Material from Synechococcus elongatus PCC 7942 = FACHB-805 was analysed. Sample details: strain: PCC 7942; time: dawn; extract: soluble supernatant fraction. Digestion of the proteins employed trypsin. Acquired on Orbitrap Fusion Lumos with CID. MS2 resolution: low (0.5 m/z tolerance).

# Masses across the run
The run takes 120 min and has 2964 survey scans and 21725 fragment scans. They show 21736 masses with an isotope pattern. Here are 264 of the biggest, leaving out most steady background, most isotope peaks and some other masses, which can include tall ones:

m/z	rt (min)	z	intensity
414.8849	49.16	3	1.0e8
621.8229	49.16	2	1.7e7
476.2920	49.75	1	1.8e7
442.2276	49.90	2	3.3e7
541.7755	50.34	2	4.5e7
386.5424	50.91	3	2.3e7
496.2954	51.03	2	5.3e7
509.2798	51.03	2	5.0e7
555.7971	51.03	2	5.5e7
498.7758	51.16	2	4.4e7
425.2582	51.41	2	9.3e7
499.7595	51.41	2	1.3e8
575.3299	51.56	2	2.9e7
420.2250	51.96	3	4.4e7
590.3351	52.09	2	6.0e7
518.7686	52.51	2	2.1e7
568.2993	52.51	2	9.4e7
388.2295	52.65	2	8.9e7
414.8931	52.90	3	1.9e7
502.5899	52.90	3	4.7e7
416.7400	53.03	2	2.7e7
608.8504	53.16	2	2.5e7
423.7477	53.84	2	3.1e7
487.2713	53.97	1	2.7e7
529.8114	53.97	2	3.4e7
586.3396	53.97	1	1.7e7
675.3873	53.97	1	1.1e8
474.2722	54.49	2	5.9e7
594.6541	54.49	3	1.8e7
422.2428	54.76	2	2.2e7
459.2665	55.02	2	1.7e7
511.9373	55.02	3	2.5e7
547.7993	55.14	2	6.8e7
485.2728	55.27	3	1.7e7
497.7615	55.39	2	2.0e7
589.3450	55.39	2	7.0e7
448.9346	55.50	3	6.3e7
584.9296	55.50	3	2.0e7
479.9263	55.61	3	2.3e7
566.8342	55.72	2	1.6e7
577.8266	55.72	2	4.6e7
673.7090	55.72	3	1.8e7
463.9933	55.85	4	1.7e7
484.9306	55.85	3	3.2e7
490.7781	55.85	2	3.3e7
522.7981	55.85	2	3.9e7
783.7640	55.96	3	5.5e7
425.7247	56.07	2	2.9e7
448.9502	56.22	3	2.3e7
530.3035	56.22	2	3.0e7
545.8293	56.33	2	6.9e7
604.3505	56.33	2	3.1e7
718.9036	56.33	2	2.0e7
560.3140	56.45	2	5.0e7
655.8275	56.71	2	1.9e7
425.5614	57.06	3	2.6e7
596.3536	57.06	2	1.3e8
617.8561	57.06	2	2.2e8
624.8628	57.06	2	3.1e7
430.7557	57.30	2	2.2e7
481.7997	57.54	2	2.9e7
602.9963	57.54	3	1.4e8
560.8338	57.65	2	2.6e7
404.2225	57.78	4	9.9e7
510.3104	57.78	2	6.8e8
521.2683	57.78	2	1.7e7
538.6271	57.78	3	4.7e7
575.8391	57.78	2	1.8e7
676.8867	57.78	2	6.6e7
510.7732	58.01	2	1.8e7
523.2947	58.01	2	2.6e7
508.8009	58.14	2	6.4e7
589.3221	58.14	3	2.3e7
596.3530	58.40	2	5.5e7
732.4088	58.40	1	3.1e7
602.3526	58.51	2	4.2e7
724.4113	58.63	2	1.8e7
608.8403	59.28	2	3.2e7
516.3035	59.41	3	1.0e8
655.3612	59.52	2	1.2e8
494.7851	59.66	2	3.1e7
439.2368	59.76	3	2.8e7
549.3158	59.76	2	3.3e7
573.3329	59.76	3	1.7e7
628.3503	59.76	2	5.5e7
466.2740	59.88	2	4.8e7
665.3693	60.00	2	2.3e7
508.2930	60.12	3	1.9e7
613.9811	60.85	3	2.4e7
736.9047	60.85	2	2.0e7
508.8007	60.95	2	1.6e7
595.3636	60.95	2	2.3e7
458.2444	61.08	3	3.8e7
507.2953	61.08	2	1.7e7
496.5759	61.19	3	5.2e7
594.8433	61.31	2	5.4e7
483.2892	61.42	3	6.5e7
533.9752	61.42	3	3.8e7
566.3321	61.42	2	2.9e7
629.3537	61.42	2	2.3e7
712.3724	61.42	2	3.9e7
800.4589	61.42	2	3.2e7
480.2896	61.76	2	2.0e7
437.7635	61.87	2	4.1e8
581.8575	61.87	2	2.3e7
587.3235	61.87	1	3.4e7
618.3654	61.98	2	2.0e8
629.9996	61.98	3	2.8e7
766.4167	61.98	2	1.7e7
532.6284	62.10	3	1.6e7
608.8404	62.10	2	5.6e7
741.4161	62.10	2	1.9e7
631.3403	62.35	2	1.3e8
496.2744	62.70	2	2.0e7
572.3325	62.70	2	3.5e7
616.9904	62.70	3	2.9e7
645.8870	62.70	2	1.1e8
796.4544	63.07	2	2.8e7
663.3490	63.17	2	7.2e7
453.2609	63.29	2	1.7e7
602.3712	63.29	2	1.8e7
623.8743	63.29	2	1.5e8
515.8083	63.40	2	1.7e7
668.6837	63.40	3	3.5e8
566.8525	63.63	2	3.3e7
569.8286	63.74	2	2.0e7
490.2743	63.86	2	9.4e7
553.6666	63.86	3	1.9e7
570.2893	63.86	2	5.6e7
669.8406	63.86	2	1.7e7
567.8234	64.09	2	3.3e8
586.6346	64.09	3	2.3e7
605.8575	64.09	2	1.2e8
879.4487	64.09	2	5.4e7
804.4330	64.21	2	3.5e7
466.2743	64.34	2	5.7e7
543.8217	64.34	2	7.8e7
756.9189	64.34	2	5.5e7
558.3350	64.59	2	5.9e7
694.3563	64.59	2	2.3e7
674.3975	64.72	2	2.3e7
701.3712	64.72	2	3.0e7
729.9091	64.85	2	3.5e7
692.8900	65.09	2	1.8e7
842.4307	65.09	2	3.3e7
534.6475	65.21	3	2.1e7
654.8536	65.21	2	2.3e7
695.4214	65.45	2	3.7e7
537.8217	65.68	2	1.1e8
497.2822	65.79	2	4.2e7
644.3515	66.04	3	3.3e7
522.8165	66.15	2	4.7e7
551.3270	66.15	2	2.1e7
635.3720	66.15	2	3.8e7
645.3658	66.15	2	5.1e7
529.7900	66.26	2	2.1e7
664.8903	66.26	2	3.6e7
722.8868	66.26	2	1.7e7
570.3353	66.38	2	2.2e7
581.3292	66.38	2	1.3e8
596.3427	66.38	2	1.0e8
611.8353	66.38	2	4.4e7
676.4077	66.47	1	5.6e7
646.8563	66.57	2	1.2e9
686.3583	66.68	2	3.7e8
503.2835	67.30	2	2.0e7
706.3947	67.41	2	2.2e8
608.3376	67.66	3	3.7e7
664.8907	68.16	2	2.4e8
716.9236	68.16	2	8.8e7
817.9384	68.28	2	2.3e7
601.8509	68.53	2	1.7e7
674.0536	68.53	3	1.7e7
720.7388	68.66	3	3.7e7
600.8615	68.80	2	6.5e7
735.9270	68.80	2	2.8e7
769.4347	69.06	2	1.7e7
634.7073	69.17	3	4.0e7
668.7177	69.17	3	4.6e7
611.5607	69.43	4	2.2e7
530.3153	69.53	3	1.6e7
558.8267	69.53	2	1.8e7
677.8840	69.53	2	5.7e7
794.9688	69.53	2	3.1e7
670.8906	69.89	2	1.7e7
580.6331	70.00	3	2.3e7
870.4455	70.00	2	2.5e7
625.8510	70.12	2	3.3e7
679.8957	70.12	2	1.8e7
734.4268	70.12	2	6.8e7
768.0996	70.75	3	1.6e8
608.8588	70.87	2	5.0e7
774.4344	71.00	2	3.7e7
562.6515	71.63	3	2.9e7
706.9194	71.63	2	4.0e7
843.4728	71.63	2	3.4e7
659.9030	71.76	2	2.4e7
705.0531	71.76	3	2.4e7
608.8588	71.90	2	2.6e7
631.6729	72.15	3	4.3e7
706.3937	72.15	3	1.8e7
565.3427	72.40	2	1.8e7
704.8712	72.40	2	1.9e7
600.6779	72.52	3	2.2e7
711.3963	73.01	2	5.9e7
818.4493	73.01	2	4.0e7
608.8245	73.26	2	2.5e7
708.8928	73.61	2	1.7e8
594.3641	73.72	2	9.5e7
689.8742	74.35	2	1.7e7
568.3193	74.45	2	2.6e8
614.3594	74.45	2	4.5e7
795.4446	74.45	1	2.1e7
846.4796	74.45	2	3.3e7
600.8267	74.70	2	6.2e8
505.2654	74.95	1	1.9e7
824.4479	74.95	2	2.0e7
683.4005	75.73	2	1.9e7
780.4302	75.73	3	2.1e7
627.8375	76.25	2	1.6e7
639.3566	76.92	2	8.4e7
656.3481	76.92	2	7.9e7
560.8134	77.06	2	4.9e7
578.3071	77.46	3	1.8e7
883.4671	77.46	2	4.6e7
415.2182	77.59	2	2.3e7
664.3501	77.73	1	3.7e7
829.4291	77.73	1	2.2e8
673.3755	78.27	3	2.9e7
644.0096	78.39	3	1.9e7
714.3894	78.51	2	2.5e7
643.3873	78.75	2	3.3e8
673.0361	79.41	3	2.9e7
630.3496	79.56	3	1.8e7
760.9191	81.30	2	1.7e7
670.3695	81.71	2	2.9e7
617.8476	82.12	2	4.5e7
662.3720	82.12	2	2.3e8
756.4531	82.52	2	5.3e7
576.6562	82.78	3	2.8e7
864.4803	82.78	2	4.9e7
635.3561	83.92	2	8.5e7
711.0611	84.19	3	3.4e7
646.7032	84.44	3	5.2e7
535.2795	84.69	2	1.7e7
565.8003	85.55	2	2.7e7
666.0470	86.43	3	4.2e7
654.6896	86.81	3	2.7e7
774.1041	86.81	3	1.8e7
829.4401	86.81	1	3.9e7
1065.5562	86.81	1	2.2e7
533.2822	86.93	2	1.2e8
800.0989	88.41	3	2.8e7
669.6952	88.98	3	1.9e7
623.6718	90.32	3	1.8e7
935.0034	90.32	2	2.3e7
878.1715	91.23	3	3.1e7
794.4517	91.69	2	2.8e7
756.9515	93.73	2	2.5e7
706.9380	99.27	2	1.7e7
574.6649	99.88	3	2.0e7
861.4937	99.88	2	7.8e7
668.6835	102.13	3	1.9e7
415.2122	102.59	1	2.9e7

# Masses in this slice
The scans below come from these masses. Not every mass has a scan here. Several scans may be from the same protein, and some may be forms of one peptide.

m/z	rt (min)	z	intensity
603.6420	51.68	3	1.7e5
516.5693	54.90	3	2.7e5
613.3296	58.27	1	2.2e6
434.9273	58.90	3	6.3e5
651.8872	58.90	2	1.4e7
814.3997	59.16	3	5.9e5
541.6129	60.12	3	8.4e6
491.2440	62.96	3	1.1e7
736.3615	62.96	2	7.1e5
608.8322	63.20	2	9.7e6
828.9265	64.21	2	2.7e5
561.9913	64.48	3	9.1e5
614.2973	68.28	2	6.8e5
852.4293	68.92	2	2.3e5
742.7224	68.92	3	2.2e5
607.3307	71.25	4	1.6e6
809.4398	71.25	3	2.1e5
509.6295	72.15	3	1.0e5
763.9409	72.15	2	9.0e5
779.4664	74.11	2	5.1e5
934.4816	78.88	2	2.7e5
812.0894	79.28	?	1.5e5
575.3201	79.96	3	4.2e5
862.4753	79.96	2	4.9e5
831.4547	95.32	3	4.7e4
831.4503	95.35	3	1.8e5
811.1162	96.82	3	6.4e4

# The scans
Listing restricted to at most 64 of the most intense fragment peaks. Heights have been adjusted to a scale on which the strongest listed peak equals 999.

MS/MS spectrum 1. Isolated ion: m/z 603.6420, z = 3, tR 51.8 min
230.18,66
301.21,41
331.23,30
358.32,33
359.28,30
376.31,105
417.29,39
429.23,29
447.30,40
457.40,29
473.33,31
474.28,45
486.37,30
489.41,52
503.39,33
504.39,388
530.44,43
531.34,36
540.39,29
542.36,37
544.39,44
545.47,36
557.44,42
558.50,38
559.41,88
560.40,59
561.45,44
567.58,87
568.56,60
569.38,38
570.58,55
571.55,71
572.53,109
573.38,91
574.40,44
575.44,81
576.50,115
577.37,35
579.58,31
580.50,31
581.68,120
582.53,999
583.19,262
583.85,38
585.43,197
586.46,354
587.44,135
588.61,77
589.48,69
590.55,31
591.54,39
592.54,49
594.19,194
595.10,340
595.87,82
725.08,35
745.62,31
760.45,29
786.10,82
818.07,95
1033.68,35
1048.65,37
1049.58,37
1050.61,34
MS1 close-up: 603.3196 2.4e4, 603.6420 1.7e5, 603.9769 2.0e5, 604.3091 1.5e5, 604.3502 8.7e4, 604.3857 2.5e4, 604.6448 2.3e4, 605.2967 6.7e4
Possible sequences:
1. [+229.1629]-SRQEGTTM[+15.9949]QAIADR, probability 90%
Interpreted peaks:
* 473.33 = b2
* 474.28 = y4
* 540.39 = y10(2+)
* 725.08 = b11(2+)
* 760.45 = b12(2+)
* 818.07 = b13(2+)

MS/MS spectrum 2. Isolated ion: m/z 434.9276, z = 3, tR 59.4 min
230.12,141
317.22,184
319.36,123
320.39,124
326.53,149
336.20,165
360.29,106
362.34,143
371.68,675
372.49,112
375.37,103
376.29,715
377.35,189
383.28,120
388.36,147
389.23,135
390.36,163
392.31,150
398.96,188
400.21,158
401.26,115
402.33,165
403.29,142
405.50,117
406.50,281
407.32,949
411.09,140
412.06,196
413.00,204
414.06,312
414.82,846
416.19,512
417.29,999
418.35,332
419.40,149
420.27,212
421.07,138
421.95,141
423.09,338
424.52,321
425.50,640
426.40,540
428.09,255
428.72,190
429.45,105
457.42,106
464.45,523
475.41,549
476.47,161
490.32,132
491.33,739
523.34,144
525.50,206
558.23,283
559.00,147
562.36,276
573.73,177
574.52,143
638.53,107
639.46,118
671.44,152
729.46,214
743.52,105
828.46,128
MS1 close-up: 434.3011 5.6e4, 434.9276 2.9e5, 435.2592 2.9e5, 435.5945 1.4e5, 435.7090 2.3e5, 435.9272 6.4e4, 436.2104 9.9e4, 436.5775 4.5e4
Possible sequences:
1. [+229.1629]-DTDPAVVK[+229.1629], probability 99%
Interpreted peaks:
* 317.22 = a1
* 371.68 = y5(2+)
* 376.29 = y1
* 377.35 = y1 isotope
* 414.82 = b6(2+)
* 457.42 = y2-H2O
* 464.45 = b7(2+)
* 475.41 = y2
* 476.47 = y2 isotope
* 729.46 = b5
* 828.46 = b6

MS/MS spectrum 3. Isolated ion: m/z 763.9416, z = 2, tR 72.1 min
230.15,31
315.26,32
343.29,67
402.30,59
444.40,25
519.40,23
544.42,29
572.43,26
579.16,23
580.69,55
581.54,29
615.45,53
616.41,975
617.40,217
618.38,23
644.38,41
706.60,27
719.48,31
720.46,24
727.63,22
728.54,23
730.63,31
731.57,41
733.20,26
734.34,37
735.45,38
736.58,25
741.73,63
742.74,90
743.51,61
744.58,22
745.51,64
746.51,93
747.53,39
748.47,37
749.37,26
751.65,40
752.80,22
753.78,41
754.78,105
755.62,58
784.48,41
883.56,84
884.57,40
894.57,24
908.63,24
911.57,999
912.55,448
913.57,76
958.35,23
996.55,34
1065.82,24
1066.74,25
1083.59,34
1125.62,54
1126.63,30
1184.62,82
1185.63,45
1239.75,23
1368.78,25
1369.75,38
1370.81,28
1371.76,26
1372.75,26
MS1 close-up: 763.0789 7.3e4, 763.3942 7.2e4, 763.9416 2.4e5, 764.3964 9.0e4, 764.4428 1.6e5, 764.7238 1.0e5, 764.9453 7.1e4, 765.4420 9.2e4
Possible sequences:
1. [+229.1629]-LTGDPAVIENIR, probability 99%
Interpreted peaks:
* 315.26 = a1
* 343.29 = b1
* 402.30 = y3
* 444.40 = b2
* 616.41 = b4
* 617.40 = b4 isotope
* 644.38 = y5
* 754.78 = precursor-H2O(2+)
* 784.48 = b6
* 883.56 = b7
* 884.57 = b7 isotope
* 894.57 = y8-NH3
* 911.57 = y8
* 912.55 = y8 isotope
* 996.55 = b8
* 1083.59 = y10
* 1125.62 = b9
* 1126.63 = b9 isotope
* 1184.62 = y11
* 1185.63 = y11 isotope
* 1239.75 = b10

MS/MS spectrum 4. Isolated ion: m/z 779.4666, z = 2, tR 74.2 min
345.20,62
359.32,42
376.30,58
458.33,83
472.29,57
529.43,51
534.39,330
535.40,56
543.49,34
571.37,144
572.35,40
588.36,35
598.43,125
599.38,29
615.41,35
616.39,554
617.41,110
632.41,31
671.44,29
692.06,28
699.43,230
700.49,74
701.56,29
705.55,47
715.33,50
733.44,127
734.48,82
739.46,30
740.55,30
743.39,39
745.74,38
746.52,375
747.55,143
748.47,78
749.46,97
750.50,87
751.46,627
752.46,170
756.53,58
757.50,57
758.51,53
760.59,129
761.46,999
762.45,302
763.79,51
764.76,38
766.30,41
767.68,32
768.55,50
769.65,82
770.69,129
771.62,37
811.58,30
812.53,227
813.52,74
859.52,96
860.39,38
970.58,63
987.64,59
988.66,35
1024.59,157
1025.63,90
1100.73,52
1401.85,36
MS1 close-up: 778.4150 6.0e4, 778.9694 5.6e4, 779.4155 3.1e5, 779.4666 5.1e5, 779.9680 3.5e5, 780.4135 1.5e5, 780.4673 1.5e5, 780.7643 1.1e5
Possible sequences:
1. [+229.1629]-DLIQLPDGTK[+229.1629], probability 99%
Interpreted peaks:
* 345.20 = b1
* 359.32 = y1-NH3
* 376.30 = y1
* 458.33 = b2
* 534.39 = y3
* 535.40 = y3 isotope
* 543.49 = a3
* 571.37 = b3
* 572.35 = b3 isotope
* 598.43 = y9-H2O(2+)
* 632.41 = y4-NH3
* 671.44 = a4
* 699.43 = b4
* 700.49 = b4 isotope
* 746.52 = y5
* 747.55 = y5 isotope
* 770.69 = precursor-H2O(2+)
* 812.53 = b5
* 813.52 = b5 isotope
* 859.52 = y6
* 860.39 = y6 isotope
* 970.58 = y7-NH3
* 987.64 = y7
* 988.66 = y7 isotope
* 1024.59 = b7
* 1025.63 = b7 isotope
* 1100.73 = y8

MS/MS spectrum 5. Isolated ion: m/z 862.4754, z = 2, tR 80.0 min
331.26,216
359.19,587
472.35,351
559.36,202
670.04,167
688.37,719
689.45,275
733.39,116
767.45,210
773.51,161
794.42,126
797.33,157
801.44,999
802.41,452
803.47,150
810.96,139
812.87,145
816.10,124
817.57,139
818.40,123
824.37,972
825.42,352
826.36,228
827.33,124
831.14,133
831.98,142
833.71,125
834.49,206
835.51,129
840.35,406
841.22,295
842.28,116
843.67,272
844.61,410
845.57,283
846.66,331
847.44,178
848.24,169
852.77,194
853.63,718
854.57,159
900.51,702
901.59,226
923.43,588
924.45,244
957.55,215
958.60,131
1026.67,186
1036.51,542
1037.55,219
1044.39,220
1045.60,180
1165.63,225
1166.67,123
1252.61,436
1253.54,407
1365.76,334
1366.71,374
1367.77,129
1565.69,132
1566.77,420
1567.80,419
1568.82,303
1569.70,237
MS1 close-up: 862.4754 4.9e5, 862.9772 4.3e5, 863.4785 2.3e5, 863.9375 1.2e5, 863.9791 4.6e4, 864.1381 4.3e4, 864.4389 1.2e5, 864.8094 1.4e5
Possible sequences:
1. [+229.1629]-ELSELVGSYQTLR, probability 99%
Interpreted peaks:
* 331.26 = a1
* 359.19 = b1
* 472.35 = b2
* 559.36 = b3
* 688.37 = b4
* 689.45 = b4 isotope
* 767.45 = y6
* 773.51 = a5
* 801.44 = b5
* 802.41 = b5 isotope
* 824.37 = y7
* 825.42 = y7 isotope
* 853.63 = precursor-H2O(2+)
* 900.51 = b6
* 901.59 = b6 isotope
* 923.43 = y8
* 924.45 = y8 isotope
* 957.55 = b7
* 958.60 = b7 isotope
* 1036.51 = y9
* 1037.55 = y9 isotope
* 1165.63 = y10
* 1166.67 = y10 isotope
* 1252.61 = y11
* 1253.54 = y11 isotope
* 1365.76 = y12

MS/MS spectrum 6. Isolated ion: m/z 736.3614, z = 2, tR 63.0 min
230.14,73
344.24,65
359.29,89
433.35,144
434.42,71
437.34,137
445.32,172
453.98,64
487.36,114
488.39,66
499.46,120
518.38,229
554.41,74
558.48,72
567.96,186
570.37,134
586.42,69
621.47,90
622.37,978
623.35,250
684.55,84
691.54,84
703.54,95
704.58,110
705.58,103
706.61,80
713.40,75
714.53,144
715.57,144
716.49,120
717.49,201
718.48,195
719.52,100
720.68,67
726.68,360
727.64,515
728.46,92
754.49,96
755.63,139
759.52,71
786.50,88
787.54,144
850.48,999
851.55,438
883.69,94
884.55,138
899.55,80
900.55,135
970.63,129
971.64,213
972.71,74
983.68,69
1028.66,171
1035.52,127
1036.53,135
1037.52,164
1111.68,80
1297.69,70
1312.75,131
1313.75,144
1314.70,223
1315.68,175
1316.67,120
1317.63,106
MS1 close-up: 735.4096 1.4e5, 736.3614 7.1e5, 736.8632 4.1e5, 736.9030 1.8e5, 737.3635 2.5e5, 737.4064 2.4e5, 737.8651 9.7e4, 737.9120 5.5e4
Possible sequences:
1. [+229.1629]-NYDHFEVYR, probability 99%
Interpreted peaks:
* 344.24 = b1
* 437.34 = y3
* 453.98 = b5(2+)
* 567.96 = b7(2+)
* 622.37 = b3
* 623.35 = b3 isotope
* 713.40 = y5
* 727.64 = precursor-H2O(2+)
* 759.52 = b4
* 850.48 = y6
* 851.55 = y6 isotope
* 1035.52 = b6
* 1297.69 = b8

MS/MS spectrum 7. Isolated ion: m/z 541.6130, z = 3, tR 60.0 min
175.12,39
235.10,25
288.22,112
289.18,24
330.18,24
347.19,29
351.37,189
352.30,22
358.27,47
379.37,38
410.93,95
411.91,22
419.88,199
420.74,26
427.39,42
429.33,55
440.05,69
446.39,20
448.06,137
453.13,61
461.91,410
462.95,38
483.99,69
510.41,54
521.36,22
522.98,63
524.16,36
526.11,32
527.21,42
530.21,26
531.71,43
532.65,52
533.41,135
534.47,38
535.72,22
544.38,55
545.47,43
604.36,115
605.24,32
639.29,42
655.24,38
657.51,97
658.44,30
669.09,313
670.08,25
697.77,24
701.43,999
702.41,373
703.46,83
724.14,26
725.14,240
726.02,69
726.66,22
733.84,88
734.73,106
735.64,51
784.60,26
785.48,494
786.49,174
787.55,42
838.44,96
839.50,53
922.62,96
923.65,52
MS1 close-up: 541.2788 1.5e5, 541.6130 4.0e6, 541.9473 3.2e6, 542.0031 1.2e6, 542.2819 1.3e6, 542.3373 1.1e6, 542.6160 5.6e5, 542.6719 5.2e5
Possible sequences:
1. [+229.1629]-QADLQHPAWGDR, probability 99%
Interpreted peaks:
* 175.12 = y1
* 347.19 = y3
* 351.37 = y6(2+)
* 358.27 = b1
* 410.93 = y7-H2O(2+)
* 419.88 = y7(2+)
* 429.33 = b2
* 461.91 = b6(2+)
* 483.99 = y8(2+)
* 510.41 = b7(2+)
* 533.41 = y4
* 534.47 = y4 isotope
* 544.38 = b3
* 604.36 = y5
* 605.24 = y5 isotope
* 657.51 = b4
* 701.43 = y6
* 702.41 = y6 isotope
* 725.14 = b11(2+)
* 785.48 = b5
* 786.49 = b5 isotope
* 838.44 = y7
* 839.50 = y7 isotope
* 922.62 = b6
* 923.65 = b6 isotope

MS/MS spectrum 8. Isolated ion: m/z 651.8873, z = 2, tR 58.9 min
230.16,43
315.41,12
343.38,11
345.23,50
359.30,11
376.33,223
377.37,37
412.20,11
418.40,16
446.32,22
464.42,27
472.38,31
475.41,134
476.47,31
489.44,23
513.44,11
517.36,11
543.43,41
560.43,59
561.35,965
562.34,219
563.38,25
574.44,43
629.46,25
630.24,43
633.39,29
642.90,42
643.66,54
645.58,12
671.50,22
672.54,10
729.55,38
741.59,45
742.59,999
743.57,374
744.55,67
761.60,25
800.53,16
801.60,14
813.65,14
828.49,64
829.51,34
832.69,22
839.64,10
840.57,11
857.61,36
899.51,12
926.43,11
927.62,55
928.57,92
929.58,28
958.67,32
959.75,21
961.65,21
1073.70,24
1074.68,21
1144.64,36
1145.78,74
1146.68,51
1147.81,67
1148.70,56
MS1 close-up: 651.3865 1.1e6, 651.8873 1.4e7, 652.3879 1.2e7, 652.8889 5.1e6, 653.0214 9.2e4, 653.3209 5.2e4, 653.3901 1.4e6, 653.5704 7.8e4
The same neutral mass as scan 2, in a different charge state and at about the same time. Recurring here: that scan's b5, b6, y1 and y2.
Possible sequences:
1. [+229.1629]-DTDPAVVK[+229.1629], probability 99%
Interpreted peaks:
* 345.23 = b1
* 376.33 = y1
* 377.37 = y1 isotope
* 446.32 = b2
* 475.41 = y2
* 476.47 = y2 isotope
* 543.43 = b3-H2O
* 561.35 = b3
* 562.34 = b3 isotope
* 574.44 = y3
* 642.90 = precursor-H2O(2+)
* 729.55 = b5
* 742.59 = y5
* 743.57 = y5 isotope
* 828.49 = b6
* 829.51 = b6 isotope
* 857.61 = y6
* 927.62 = b7
* 958.67 = y7
* 959.75 = y7 isotope

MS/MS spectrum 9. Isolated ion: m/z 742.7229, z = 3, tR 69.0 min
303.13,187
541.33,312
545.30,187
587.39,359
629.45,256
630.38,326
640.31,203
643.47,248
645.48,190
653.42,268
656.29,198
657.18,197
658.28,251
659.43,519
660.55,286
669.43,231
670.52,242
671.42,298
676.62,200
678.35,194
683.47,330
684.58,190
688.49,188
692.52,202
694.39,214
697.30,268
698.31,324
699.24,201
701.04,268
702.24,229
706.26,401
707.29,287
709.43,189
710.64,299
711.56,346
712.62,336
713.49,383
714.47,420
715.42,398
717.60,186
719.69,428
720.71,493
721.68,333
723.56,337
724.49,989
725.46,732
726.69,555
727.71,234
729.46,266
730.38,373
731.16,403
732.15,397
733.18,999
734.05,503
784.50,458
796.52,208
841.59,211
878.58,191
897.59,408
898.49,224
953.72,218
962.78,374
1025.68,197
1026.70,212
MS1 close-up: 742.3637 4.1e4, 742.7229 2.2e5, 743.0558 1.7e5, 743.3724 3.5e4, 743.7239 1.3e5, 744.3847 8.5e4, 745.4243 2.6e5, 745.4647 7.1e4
Possible sequences:
1. [+229.1629]-EQILALQQC[+57.0215]TH[+15.9949]NLEQR, probability 35%
Interpreted peaks:
* 303.13 = y2
* 545.30 = y4
* 659.43 = y5
* 660.55 = y5 isotope
* 713.49 = b4
* 784.50 = b5 or b11(2+)
* 841.59 = b12(2+)
* 897.59 = b6
* 898.49 = b6 isotope
* 953.72 = b14-H2O(2+)
* 962.78 = b14(2+)
* 1025.68 = b7
* 1026.70 = b15(2+)

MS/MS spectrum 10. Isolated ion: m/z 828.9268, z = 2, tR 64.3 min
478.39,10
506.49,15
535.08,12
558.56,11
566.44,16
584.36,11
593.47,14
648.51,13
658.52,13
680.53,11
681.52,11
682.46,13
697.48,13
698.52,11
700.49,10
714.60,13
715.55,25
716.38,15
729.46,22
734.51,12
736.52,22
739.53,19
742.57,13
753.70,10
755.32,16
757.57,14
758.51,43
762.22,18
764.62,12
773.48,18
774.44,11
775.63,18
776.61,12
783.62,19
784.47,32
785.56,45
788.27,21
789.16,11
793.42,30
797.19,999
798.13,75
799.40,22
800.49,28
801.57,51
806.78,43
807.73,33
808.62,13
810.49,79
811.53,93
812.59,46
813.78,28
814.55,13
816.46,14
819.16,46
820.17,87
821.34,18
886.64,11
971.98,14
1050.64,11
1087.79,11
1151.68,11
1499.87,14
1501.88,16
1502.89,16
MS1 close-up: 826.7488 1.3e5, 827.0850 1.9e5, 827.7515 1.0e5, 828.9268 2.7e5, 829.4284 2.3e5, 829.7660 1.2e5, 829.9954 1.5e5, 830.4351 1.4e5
Possible sequences:
1. [+229.1629]-YLTEQGM[+15.9949]LEATR, probability 30%
Interpreted peaks:
* 793.42 = y7
* 820.17 = precursor-H2O(2+)

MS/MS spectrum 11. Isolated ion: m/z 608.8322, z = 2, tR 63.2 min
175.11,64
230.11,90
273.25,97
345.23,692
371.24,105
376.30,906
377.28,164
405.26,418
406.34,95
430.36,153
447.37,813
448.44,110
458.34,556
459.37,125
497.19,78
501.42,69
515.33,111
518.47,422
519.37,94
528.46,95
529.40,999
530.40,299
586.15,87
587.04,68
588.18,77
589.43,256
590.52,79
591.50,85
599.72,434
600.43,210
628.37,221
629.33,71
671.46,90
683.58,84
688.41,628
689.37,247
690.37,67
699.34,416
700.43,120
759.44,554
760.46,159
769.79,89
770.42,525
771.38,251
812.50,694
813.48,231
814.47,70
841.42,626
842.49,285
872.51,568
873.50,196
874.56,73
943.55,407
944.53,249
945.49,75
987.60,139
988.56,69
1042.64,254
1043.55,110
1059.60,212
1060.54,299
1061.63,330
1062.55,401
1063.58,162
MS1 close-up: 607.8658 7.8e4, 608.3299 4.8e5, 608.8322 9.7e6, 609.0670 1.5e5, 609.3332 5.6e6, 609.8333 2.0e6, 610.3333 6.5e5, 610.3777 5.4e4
Possible sequences:
1. [+229.1629]-DIAPGEMVR, probability 99%
Interpreted peaks:
* 175.11 = y1
* 345.23 = b1
* 405.26 = y3
* 406.34 = y3 isotope
* 430.36 = a2
* 458.34 = b2
* 459.37 = b2 isotope
* 501.42 = a3
* 529.40 = b3
* 530.40 = b3 isotope
* 599.72 = precursor-H2O(2+)
* 683.58 = b5
* 688.41 = y6
* 689.37 = y6 isotope
* 759.44 = y7
* 760.46 = y7 isotope
* 812.50 = b6
* 813.48 = b6 isotope
* 872.51 = y8
* 873.50 = y8 isotope
* 943.55 = b7
* 944.53 = b7 isotope
* 1042.64 = b8
* 1043.55 = b8 isotope

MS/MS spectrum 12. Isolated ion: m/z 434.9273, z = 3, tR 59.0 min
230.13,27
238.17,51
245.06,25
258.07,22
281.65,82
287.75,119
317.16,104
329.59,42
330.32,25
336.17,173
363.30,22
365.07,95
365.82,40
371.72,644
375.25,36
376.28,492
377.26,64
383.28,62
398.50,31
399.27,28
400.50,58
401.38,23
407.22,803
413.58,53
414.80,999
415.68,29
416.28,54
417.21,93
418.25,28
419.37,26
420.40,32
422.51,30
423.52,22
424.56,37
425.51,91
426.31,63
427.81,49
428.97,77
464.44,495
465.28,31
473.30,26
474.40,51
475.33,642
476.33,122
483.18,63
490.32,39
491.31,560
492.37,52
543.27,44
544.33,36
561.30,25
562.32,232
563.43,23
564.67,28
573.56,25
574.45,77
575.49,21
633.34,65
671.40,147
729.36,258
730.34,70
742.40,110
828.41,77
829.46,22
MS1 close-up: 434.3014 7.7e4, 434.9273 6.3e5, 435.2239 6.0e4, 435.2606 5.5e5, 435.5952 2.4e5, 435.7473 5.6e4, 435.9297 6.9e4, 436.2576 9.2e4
The same neutral mass as scan 8, in a different charge state and at about the same time. The peaks in common include that scan's b3, b5, b6, y1, y2, y3 and y5.
Possible sequences:
1. [+229.1629]-DTDPAVVK[+229.1629], probability 99%
Interpreted peaks:
* 287.75 = y3(2+)
* 317.16 = a1
* 365.07 = b5(2+)
* 371.72 = y5(2+)
* 376.28 = y1
* 377.26 = y1 isotope
* 414.80 = b6(2+)
* 464.44 = b7(2+)
* 475.33 = y2
* 476.33 = y2 isotope
* 543.27 = b3-H2O
* 561.30 = b3
* 574.45 = y3
* 575.49 = y3 isotope
* 729.36 = b5
* 730.34 = b5 isotope
* 742.40 = y5
* 828.41 = b6
* 829.46 = b6 isotope

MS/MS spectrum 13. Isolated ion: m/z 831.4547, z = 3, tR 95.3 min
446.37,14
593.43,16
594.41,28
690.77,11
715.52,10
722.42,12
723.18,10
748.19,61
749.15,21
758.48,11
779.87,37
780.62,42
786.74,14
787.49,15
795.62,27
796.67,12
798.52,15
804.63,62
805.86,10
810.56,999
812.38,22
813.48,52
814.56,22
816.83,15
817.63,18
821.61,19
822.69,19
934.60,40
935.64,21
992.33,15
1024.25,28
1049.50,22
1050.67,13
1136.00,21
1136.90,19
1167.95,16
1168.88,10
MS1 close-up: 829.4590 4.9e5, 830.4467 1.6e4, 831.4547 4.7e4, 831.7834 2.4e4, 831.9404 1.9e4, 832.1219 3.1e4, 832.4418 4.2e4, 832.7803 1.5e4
Possible sequences:
1. [+229.1629]-TGLM[+15.9949]VRPSNLEDIFVELTGR, probability 90%
Interpreted peaks:
* 779.87 = b12(2+)
* 795.62 = y14(2+)
* 934.60 = y8
* 935.64 = y8 isotope
* 1024.25 = b16(2+)
* 1049.50 = y9
* 1050.67 = y9 isotope

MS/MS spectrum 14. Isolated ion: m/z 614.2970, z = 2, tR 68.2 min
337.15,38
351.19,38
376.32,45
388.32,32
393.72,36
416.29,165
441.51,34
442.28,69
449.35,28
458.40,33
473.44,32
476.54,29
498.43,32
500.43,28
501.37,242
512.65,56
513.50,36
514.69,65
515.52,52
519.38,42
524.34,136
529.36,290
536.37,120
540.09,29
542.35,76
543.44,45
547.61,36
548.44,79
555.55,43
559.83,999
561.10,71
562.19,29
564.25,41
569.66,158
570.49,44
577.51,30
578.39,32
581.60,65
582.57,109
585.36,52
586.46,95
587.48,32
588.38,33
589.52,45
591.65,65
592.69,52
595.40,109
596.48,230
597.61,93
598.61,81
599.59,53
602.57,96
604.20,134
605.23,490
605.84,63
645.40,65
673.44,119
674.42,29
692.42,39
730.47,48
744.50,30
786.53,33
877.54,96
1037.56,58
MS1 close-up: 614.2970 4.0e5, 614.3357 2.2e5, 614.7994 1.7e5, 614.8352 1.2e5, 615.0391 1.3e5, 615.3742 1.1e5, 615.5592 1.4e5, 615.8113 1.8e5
Possible sequences:
1. [+229.1629]-ESIGNFC[+57.0215]TA, probability 90%
Interpreted peaks:
* 351.19 = y3
* 605.23 = precursor-H2O(2+)
* 730.47 = b5
* 877.54 = b6
* 1037.56 = b7

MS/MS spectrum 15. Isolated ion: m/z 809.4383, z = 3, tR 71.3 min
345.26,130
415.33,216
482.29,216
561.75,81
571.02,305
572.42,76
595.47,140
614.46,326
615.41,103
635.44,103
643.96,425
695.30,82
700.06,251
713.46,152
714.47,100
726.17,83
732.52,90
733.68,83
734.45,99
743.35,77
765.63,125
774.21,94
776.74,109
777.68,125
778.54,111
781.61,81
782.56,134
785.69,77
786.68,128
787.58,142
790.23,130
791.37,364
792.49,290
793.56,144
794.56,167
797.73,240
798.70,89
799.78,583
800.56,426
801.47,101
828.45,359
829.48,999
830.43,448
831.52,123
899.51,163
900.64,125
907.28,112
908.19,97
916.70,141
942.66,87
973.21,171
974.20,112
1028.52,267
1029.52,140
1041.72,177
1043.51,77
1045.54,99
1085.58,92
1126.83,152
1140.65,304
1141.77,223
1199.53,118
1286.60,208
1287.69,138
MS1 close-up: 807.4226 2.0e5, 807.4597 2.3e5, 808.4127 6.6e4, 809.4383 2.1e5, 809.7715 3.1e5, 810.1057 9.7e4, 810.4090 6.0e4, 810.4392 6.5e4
Possible sequences:
1. [+229.1629]-VLGDVDAEGNSPTLPHLHGLR, probability 99%
Interpreted peaks:
* 345.26 = y3
* 482.29 = y4
* 571.02 = y10(2+)
* 595.47 = y5
* 614.46 = y11(2+) or b4
* 643.96 = b11(2+)
* 700.06 = y13(2+) or y20(3+)
* 713.46 = b5
* 732.52 = y6
* 743.35 = b13(2+)
* 799.78 = y15(2+) or b14(2+)
* 828.45 = b6
* 829.48 = y7
* 830.43 = y7 isotope
* 899.51 = b7
* 916.70 = b16(2+)
* 942.66 = y8
* 973.21 = b17(2+)
* 1028.52 = b8
* 1029.52 = b8 isotope
* 1041.72 = b18(2+)
* 1043.51 = y9
* 1085.58 = b9
* 1126.83 = b20(2+)
* 1140.65 = y10
* 1141.77 = y10 isotope
* 1199.53 = b10
* 1286.60 = b11
* 1287.69 = b11 isotope

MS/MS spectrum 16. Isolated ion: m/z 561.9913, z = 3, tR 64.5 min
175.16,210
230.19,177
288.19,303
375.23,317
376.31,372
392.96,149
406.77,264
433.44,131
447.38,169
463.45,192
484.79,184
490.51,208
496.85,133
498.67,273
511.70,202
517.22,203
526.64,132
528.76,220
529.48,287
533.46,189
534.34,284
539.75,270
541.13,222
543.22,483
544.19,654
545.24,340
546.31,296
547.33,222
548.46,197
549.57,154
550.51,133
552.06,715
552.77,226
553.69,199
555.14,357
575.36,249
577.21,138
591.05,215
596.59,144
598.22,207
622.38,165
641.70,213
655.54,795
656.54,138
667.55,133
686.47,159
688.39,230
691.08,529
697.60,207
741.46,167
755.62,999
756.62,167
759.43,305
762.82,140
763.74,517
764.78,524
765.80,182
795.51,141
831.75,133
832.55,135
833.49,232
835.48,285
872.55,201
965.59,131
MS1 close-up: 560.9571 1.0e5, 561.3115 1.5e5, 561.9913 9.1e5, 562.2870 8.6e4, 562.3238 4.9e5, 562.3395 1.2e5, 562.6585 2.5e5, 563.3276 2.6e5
Possible sequences:
1. [+229.1629]-TVRPEIAIAEAER, probability 99%
Interpreted peaks:
* 175.16 = y1
* 288.19 = y5(2+)
* 375.23 = y3
* 406.77 = b5(2+)
* 463.45 = b6(2+)
* 555.14 = b8(2+)
* 575.36 = y5
* 591.05 = b9(2+)
* 655.54 = b10(2+)
* 688.39 = y6
* 691.08 = b11(2+)
* 755.62 = b12(2+)
* 759.43 = y7
* 795.51 = b5-NH3
* 872.55 = y8

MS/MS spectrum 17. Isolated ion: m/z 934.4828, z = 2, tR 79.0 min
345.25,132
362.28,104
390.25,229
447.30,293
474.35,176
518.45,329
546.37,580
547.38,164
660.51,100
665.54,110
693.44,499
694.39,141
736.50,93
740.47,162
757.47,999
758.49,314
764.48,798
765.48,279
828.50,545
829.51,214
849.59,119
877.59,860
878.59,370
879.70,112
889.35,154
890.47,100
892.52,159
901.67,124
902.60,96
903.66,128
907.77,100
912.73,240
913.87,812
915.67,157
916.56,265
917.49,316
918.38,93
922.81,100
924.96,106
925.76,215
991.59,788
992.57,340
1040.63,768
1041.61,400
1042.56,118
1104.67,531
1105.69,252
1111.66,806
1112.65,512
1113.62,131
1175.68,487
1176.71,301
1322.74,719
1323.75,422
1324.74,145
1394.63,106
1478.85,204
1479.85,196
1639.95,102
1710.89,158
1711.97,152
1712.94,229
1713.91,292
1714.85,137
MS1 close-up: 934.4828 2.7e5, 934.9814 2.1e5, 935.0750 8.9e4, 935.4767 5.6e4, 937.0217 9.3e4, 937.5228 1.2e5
Possible sequences:
1. [+229.1629]-C[+57.0215]GVFALYAPGEEVAR, probability 99%
Interpreted peaks:
* 345.25 = y3
* 362.28 = a1
* 390.25 = b1
* 447.30 = b2
* 474.35 = y4
* 518.45 = a3
* 546.37 = b3
* 547.38 = b3 isotope
* 660.51 = y6
* 665.54 = a4
* 693.44 = b4
* 694.39 = b4 isotope
* 736.50 = a5
* 757.47 = y7
* 758.49 = y7 isotope
* 764.48 = b5
* 765.48 = b5 isotope
* 828.50 = y8
* 829.51 = y8 isotope
* 849.59 = a6
* 877.59 = b6
* 878.59 = b6 isotope
* 925.76 = precursor-H2O(2+)
* 991.59 = y9
* 992.57 = y9 isotope
* 1040.63 = b7
* 1041.61 = b7 isotope
* 1104.67 = y10
* 1105.69 = y10 isotope
* 1111.66 = b8
* 1112.65 = b8 isotope
* 1175.68 = y11
* 1176.71 = y11 isotope
* 1322.74 = y12
* 1323.75 = y12 isotope
* 1394.63 = b11
* 1478.85 = y14
* 1479.85 = y14 isotope

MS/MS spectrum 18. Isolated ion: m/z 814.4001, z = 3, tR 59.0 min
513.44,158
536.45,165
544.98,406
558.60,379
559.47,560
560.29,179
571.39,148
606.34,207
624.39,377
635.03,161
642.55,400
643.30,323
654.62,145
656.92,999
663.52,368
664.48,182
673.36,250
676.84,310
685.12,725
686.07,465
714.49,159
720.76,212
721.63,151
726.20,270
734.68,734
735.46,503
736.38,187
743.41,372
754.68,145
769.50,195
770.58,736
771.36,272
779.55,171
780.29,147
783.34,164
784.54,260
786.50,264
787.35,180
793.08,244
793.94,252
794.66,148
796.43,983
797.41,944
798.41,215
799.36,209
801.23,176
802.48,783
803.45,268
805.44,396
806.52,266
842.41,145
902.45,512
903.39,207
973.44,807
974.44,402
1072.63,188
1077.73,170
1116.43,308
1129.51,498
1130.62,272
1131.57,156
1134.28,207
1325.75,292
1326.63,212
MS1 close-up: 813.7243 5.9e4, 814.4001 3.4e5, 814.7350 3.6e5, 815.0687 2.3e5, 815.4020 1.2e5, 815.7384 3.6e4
Possible sequences:
1. [+229.1629]-VC[+57.0215]HTN[+0.9840]NC[+57.0215]PVGVATQQEQLR, probability 65%
2. [+229.1629]-VC[+57.0215]HTNN[+0.9840]C[+57.0215]PVGVATQQEQLR, probability 30%
Positional isomers that this scan does not fully resolve.
Interpreted peaks, taking the likeliest candidate:
* 558.60 = b7(2+)
* 656.92 = b9(2+)
* 663.52 = y12(2+)
* 673.36 = y5
* 685.12 = b10(2+)
* 734.68 = b11(2+)
* 743.41 = y13(2+)
* 770.58 = b12(2+)
* 783.34 = y6-H2O
* 801.23 = y6
* 842.41 = b5
* 902.45 = y7
* 903.39 = y7 isotope
* 973.44 = y8
* 974.44 = y8 isotope
* 1072.63 = y9
* 1077.73 = b17(2+)
* 1116.43 = b7
* 1129.51 = y10
* 1130.62 = y10 isotope
* 1134.28 = b18(2+)
* 1325.75 = y12
* 1326.63 = y12 isotope

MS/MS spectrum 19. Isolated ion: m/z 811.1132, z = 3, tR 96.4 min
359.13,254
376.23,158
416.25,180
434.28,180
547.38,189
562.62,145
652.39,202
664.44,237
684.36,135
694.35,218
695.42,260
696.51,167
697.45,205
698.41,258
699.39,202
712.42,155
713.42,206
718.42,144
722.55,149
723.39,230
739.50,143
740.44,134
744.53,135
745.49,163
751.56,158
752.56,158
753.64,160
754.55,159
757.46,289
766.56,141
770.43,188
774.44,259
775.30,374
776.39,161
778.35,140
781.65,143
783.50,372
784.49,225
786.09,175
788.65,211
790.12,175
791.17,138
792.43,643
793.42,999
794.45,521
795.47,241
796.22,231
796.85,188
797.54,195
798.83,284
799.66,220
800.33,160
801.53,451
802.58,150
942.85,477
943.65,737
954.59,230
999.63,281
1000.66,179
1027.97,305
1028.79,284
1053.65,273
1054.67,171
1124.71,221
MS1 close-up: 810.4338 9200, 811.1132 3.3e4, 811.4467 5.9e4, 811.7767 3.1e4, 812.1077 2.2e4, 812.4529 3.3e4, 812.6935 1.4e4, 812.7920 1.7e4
Possible sequences:
1. [+229.1629]-QLIEQIVAEENLQFLGW[+15.9949]R, probability 40%
Interpreted peaks:
* 416.25 = y3-H2O
* 434.28 = y3
* 547.38 = y4
* 694.35 = y5
* 695.42 = b4-H2O
* 713.42 = b4
* 739.50 = y12(2+)
* 942.85 = b14(2+)
* 954.59 = b6
* 999.63 = b15(2+)
* 1027.97 = b16(2+)
* 1053.65 = b7
* 1054.67 = b7 isotope
* 1124.71 = b8

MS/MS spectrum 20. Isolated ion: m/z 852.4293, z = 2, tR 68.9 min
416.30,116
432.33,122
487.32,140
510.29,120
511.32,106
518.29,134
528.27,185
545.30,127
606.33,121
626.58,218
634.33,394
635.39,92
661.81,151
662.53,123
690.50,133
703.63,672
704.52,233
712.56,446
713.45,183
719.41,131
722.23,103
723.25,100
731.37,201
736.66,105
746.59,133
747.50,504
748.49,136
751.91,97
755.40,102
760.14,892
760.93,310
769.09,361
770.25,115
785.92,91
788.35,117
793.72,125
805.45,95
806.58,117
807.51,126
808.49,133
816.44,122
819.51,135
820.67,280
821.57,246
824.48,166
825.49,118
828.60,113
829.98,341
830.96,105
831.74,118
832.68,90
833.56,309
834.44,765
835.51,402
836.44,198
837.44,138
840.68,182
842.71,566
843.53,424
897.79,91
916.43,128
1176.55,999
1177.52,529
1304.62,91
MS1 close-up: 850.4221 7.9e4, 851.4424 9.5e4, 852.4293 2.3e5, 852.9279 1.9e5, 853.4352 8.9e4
Possible sequences:
1. IASQQPYGQWLQER, probability 99%
Interpreted peaks:
* 432.33 = y3
* 510.29 = b5-H2O
* 528.27 = b5
* 545.30 = y4
* 731.37 = y5
* 788.35 = b7
* 916.43 = y7
* 1176.55 = y9
* 1177.52 = y9 isotope
* 1304.62 = y10

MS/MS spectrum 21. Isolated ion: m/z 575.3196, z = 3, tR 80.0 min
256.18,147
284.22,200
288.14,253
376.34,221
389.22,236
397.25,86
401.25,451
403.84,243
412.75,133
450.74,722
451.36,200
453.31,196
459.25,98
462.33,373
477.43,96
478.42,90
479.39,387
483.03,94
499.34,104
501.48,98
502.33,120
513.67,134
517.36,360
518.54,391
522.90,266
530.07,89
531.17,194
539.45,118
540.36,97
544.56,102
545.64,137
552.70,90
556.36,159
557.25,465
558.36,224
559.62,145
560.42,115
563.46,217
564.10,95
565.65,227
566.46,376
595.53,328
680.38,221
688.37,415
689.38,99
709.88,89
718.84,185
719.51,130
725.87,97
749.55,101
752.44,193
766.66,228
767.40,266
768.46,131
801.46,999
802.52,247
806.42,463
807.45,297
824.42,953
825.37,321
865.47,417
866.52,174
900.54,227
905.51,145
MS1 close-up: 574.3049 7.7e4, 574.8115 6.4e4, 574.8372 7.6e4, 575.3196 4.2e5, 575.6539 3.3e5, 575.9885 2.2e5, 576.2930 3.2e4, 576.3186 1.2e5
The same neutral mass as scan 5, at another charge and at about the same time. Shared peaks include scan 5's b4, b5, b6, y6 and y7.
Possible sequences:
1. [+229.1629]-ELSELVGSYQTLR, probability 99%
Interpreted peaks:
* 288.14 = y2
* 389.22 = y3
* 412.75 = y7(2+)
* 450.74 = b6(2+)
* 462.33 = y8(2+)
* 479.39 = b7(2+)
* 499.34 = y4-H2O
* 517.36 = y4
* 522.90 = b8(2+)
* 595.53 = b9-H2O(2+)
* 680.38 = y5
* 688.37 = b4
* 689.38 = b4 isotope
* 718.84 = b11(2+)
* 767.40 = y6
* 768.46 = y6 isotope
* 801.46 = b5
* 802.52 = b5 isotope
* 824.42 = y7
* 825.37 = y7 isotope
* 900.54 = b6

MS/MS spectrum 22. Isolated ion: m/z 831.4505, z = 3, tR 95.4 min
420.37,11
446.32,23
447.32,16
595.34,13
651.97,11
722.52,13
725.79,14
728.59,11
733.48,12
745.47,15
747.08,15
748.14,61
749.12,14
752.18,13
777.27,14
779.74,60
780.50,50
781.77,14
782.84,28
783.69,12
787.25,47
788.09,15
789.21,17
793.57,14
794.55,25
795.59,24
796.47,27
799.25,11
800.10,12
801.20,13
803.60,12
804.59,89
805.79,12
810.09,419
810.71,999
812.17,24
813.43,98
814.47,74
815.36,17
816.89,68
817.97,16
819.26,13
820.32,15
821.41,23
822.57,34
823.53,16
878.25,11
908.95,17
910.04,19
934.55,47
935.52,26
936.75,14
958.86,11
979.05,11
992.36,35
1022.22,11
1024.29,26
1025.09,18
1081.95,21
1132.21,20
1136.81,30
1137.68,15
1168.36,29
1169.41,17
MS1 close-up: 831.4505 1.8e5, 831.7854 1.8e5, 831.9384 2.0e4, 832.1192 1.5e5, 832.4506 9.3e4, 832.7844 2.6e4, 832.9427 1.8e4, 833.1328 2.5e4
Possible sequences:
1. [+229.1629]-TGLM[+15.9949]VRPSNLEDIFVELTGR, probability 90%
Interpreted peaks:
* 446.32 = y4
* 804.59 = y7-NH3
* 805.79 = y7-NH3 isotope
* 821.41 = y7
* 934.55 = y8
* 935.52 = y8 isotope
* 1024.29 = b16(2+)

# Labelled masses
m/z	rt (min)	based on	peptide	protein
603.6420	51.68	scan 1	[+229.1629]-SRQEGTTM[+15.9949]QAIADR	cysS
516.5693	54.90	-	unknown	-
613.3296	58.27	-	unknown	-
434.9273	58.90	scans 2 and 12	[+229.1629]-DTDPAVVK[+229.1629]	mut3D
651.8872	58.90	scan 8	[+229.1629]-DTDPAVVK[+229.1629]	mut3D
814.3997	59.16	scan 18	[+229.1629]-VC[+57.0215]HTN[+0.9840]NC[+57.0215]PVGVATQQEQLR (site uncertain)	glutamate synthase (ferredoxin) (Q31PU9)
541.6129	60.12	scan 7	[+229.1629]-QADLQHPAWGDR	glutamate synthase (ferredoxin) (Q31PU9)
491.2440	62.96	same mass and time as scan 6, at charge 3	[+229.1629]-NYDHFEVYR	glutamate synthase (ferredoxin) (Q31PU9)
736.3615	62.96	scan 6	[+229.1629]-NYDHFEVYR	glutamate synthase (ferredoxin) (Q31PU9)
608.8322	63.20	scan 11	[+229.1629]-DIAPGEMVR	purF
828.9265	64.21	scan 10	[+229.1629]-YLTEQGM[+15.9949]LEATR (only a guess)	purF, if the peptide is right
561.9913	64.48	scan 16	[+229.1629]-TVRPEIAIAEAER	CBS (Q31PL3)
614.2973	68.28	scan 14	[+229.1629]-ESIGNFC[+57.0215]TA	purF
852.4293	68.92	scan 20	IASQQPYGQWLQER	glutamate synthase (ferredoxin) (Q31PU9)
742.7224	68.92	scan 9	[+229.1629]-EQILALQQC[+57.0215]TH[+15.9949]NLEQR (only a guess)	mut3D, if the peptide is right
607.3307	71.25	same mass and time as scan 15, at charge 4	[+229.1629]-VLGDVDAEGNSPTLPHLHGLR	glutamate synthase (ferredoxin) (Q31PU9)
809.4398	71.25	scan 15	[+229.1629]-VLGDVDAEGNSPTLPHLHGLR	glutamate synthase (ferredoxin) (Q31PU9)
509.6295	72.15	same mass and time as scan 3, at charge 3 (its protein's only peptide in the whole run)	[+229.1629]-LTGDPAVIENIR	ABC transport system substrate-binding protein (Q31RD6) (rests on one peptide)
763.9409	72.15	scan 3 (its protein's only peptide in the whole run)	[+229.1629]-LTGDPAVIENIR	ABC transport system substrate-binding protein (Q31RD6) (rests on one peptide)
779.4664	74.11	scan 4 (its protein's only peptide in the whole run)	[+229.1629]-DLIQLPDGTK[+229.1629]	lalA (rests on one peptide)
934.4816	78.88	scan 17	[+229.1629]-C[+57.0215]GVFALYAPGEEVAR	purF
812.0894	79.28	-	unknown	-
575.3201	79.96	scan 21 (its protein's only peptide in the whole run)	[+229.1629]-ELSELVGSYQTLR	magnesium chelatase (Q31LA2) (rests on one peptide)
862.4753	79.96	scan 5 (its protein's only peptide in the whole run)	[+229.1629]-ELSELVGSYQTLR	magnesium chelatase (Q31LA2) (rests on one peptide)
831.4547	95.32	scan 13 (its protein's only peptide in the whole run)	[+229.1629]-TGLM[+15.9949]VRPSNLEDIFVELTGR	ATPase (Q8GMQ4) (rests on one peptide)
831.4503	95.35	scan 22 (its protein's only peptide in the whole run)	[+229.1629]-TGLM[+15.9949]VRPSNLEDIFVELTGR	ATPase (Q8GMQ4) (rests on one peptide)
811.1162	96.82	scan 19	[+229.1629]-QLIEQIVAEENLQFLGW[+15.9949]R (only a guess)	glutamate synthase (ferredoxin) (Q31PU9), if the peptide is right

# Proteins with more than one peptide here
- Scans 6, 7, 15, 18 and 20: 5 peptides of glutamate synthase (ferredoxin) (Synpcc7942_0890, Q31PU9). These scans cover residues 274-285, 438-451, 842-850, 932-952 and 1161-1179 of its 1536 residues. Scan 19 may belong here too.
- Scans 11, 14 and 17: 3 peptides of Amidophosphoribosyltransferase (purF, Q55038). These scans cover residues 27-41, 240-248 and 459-467 of its 493 residues. Scan 10 may belong here too.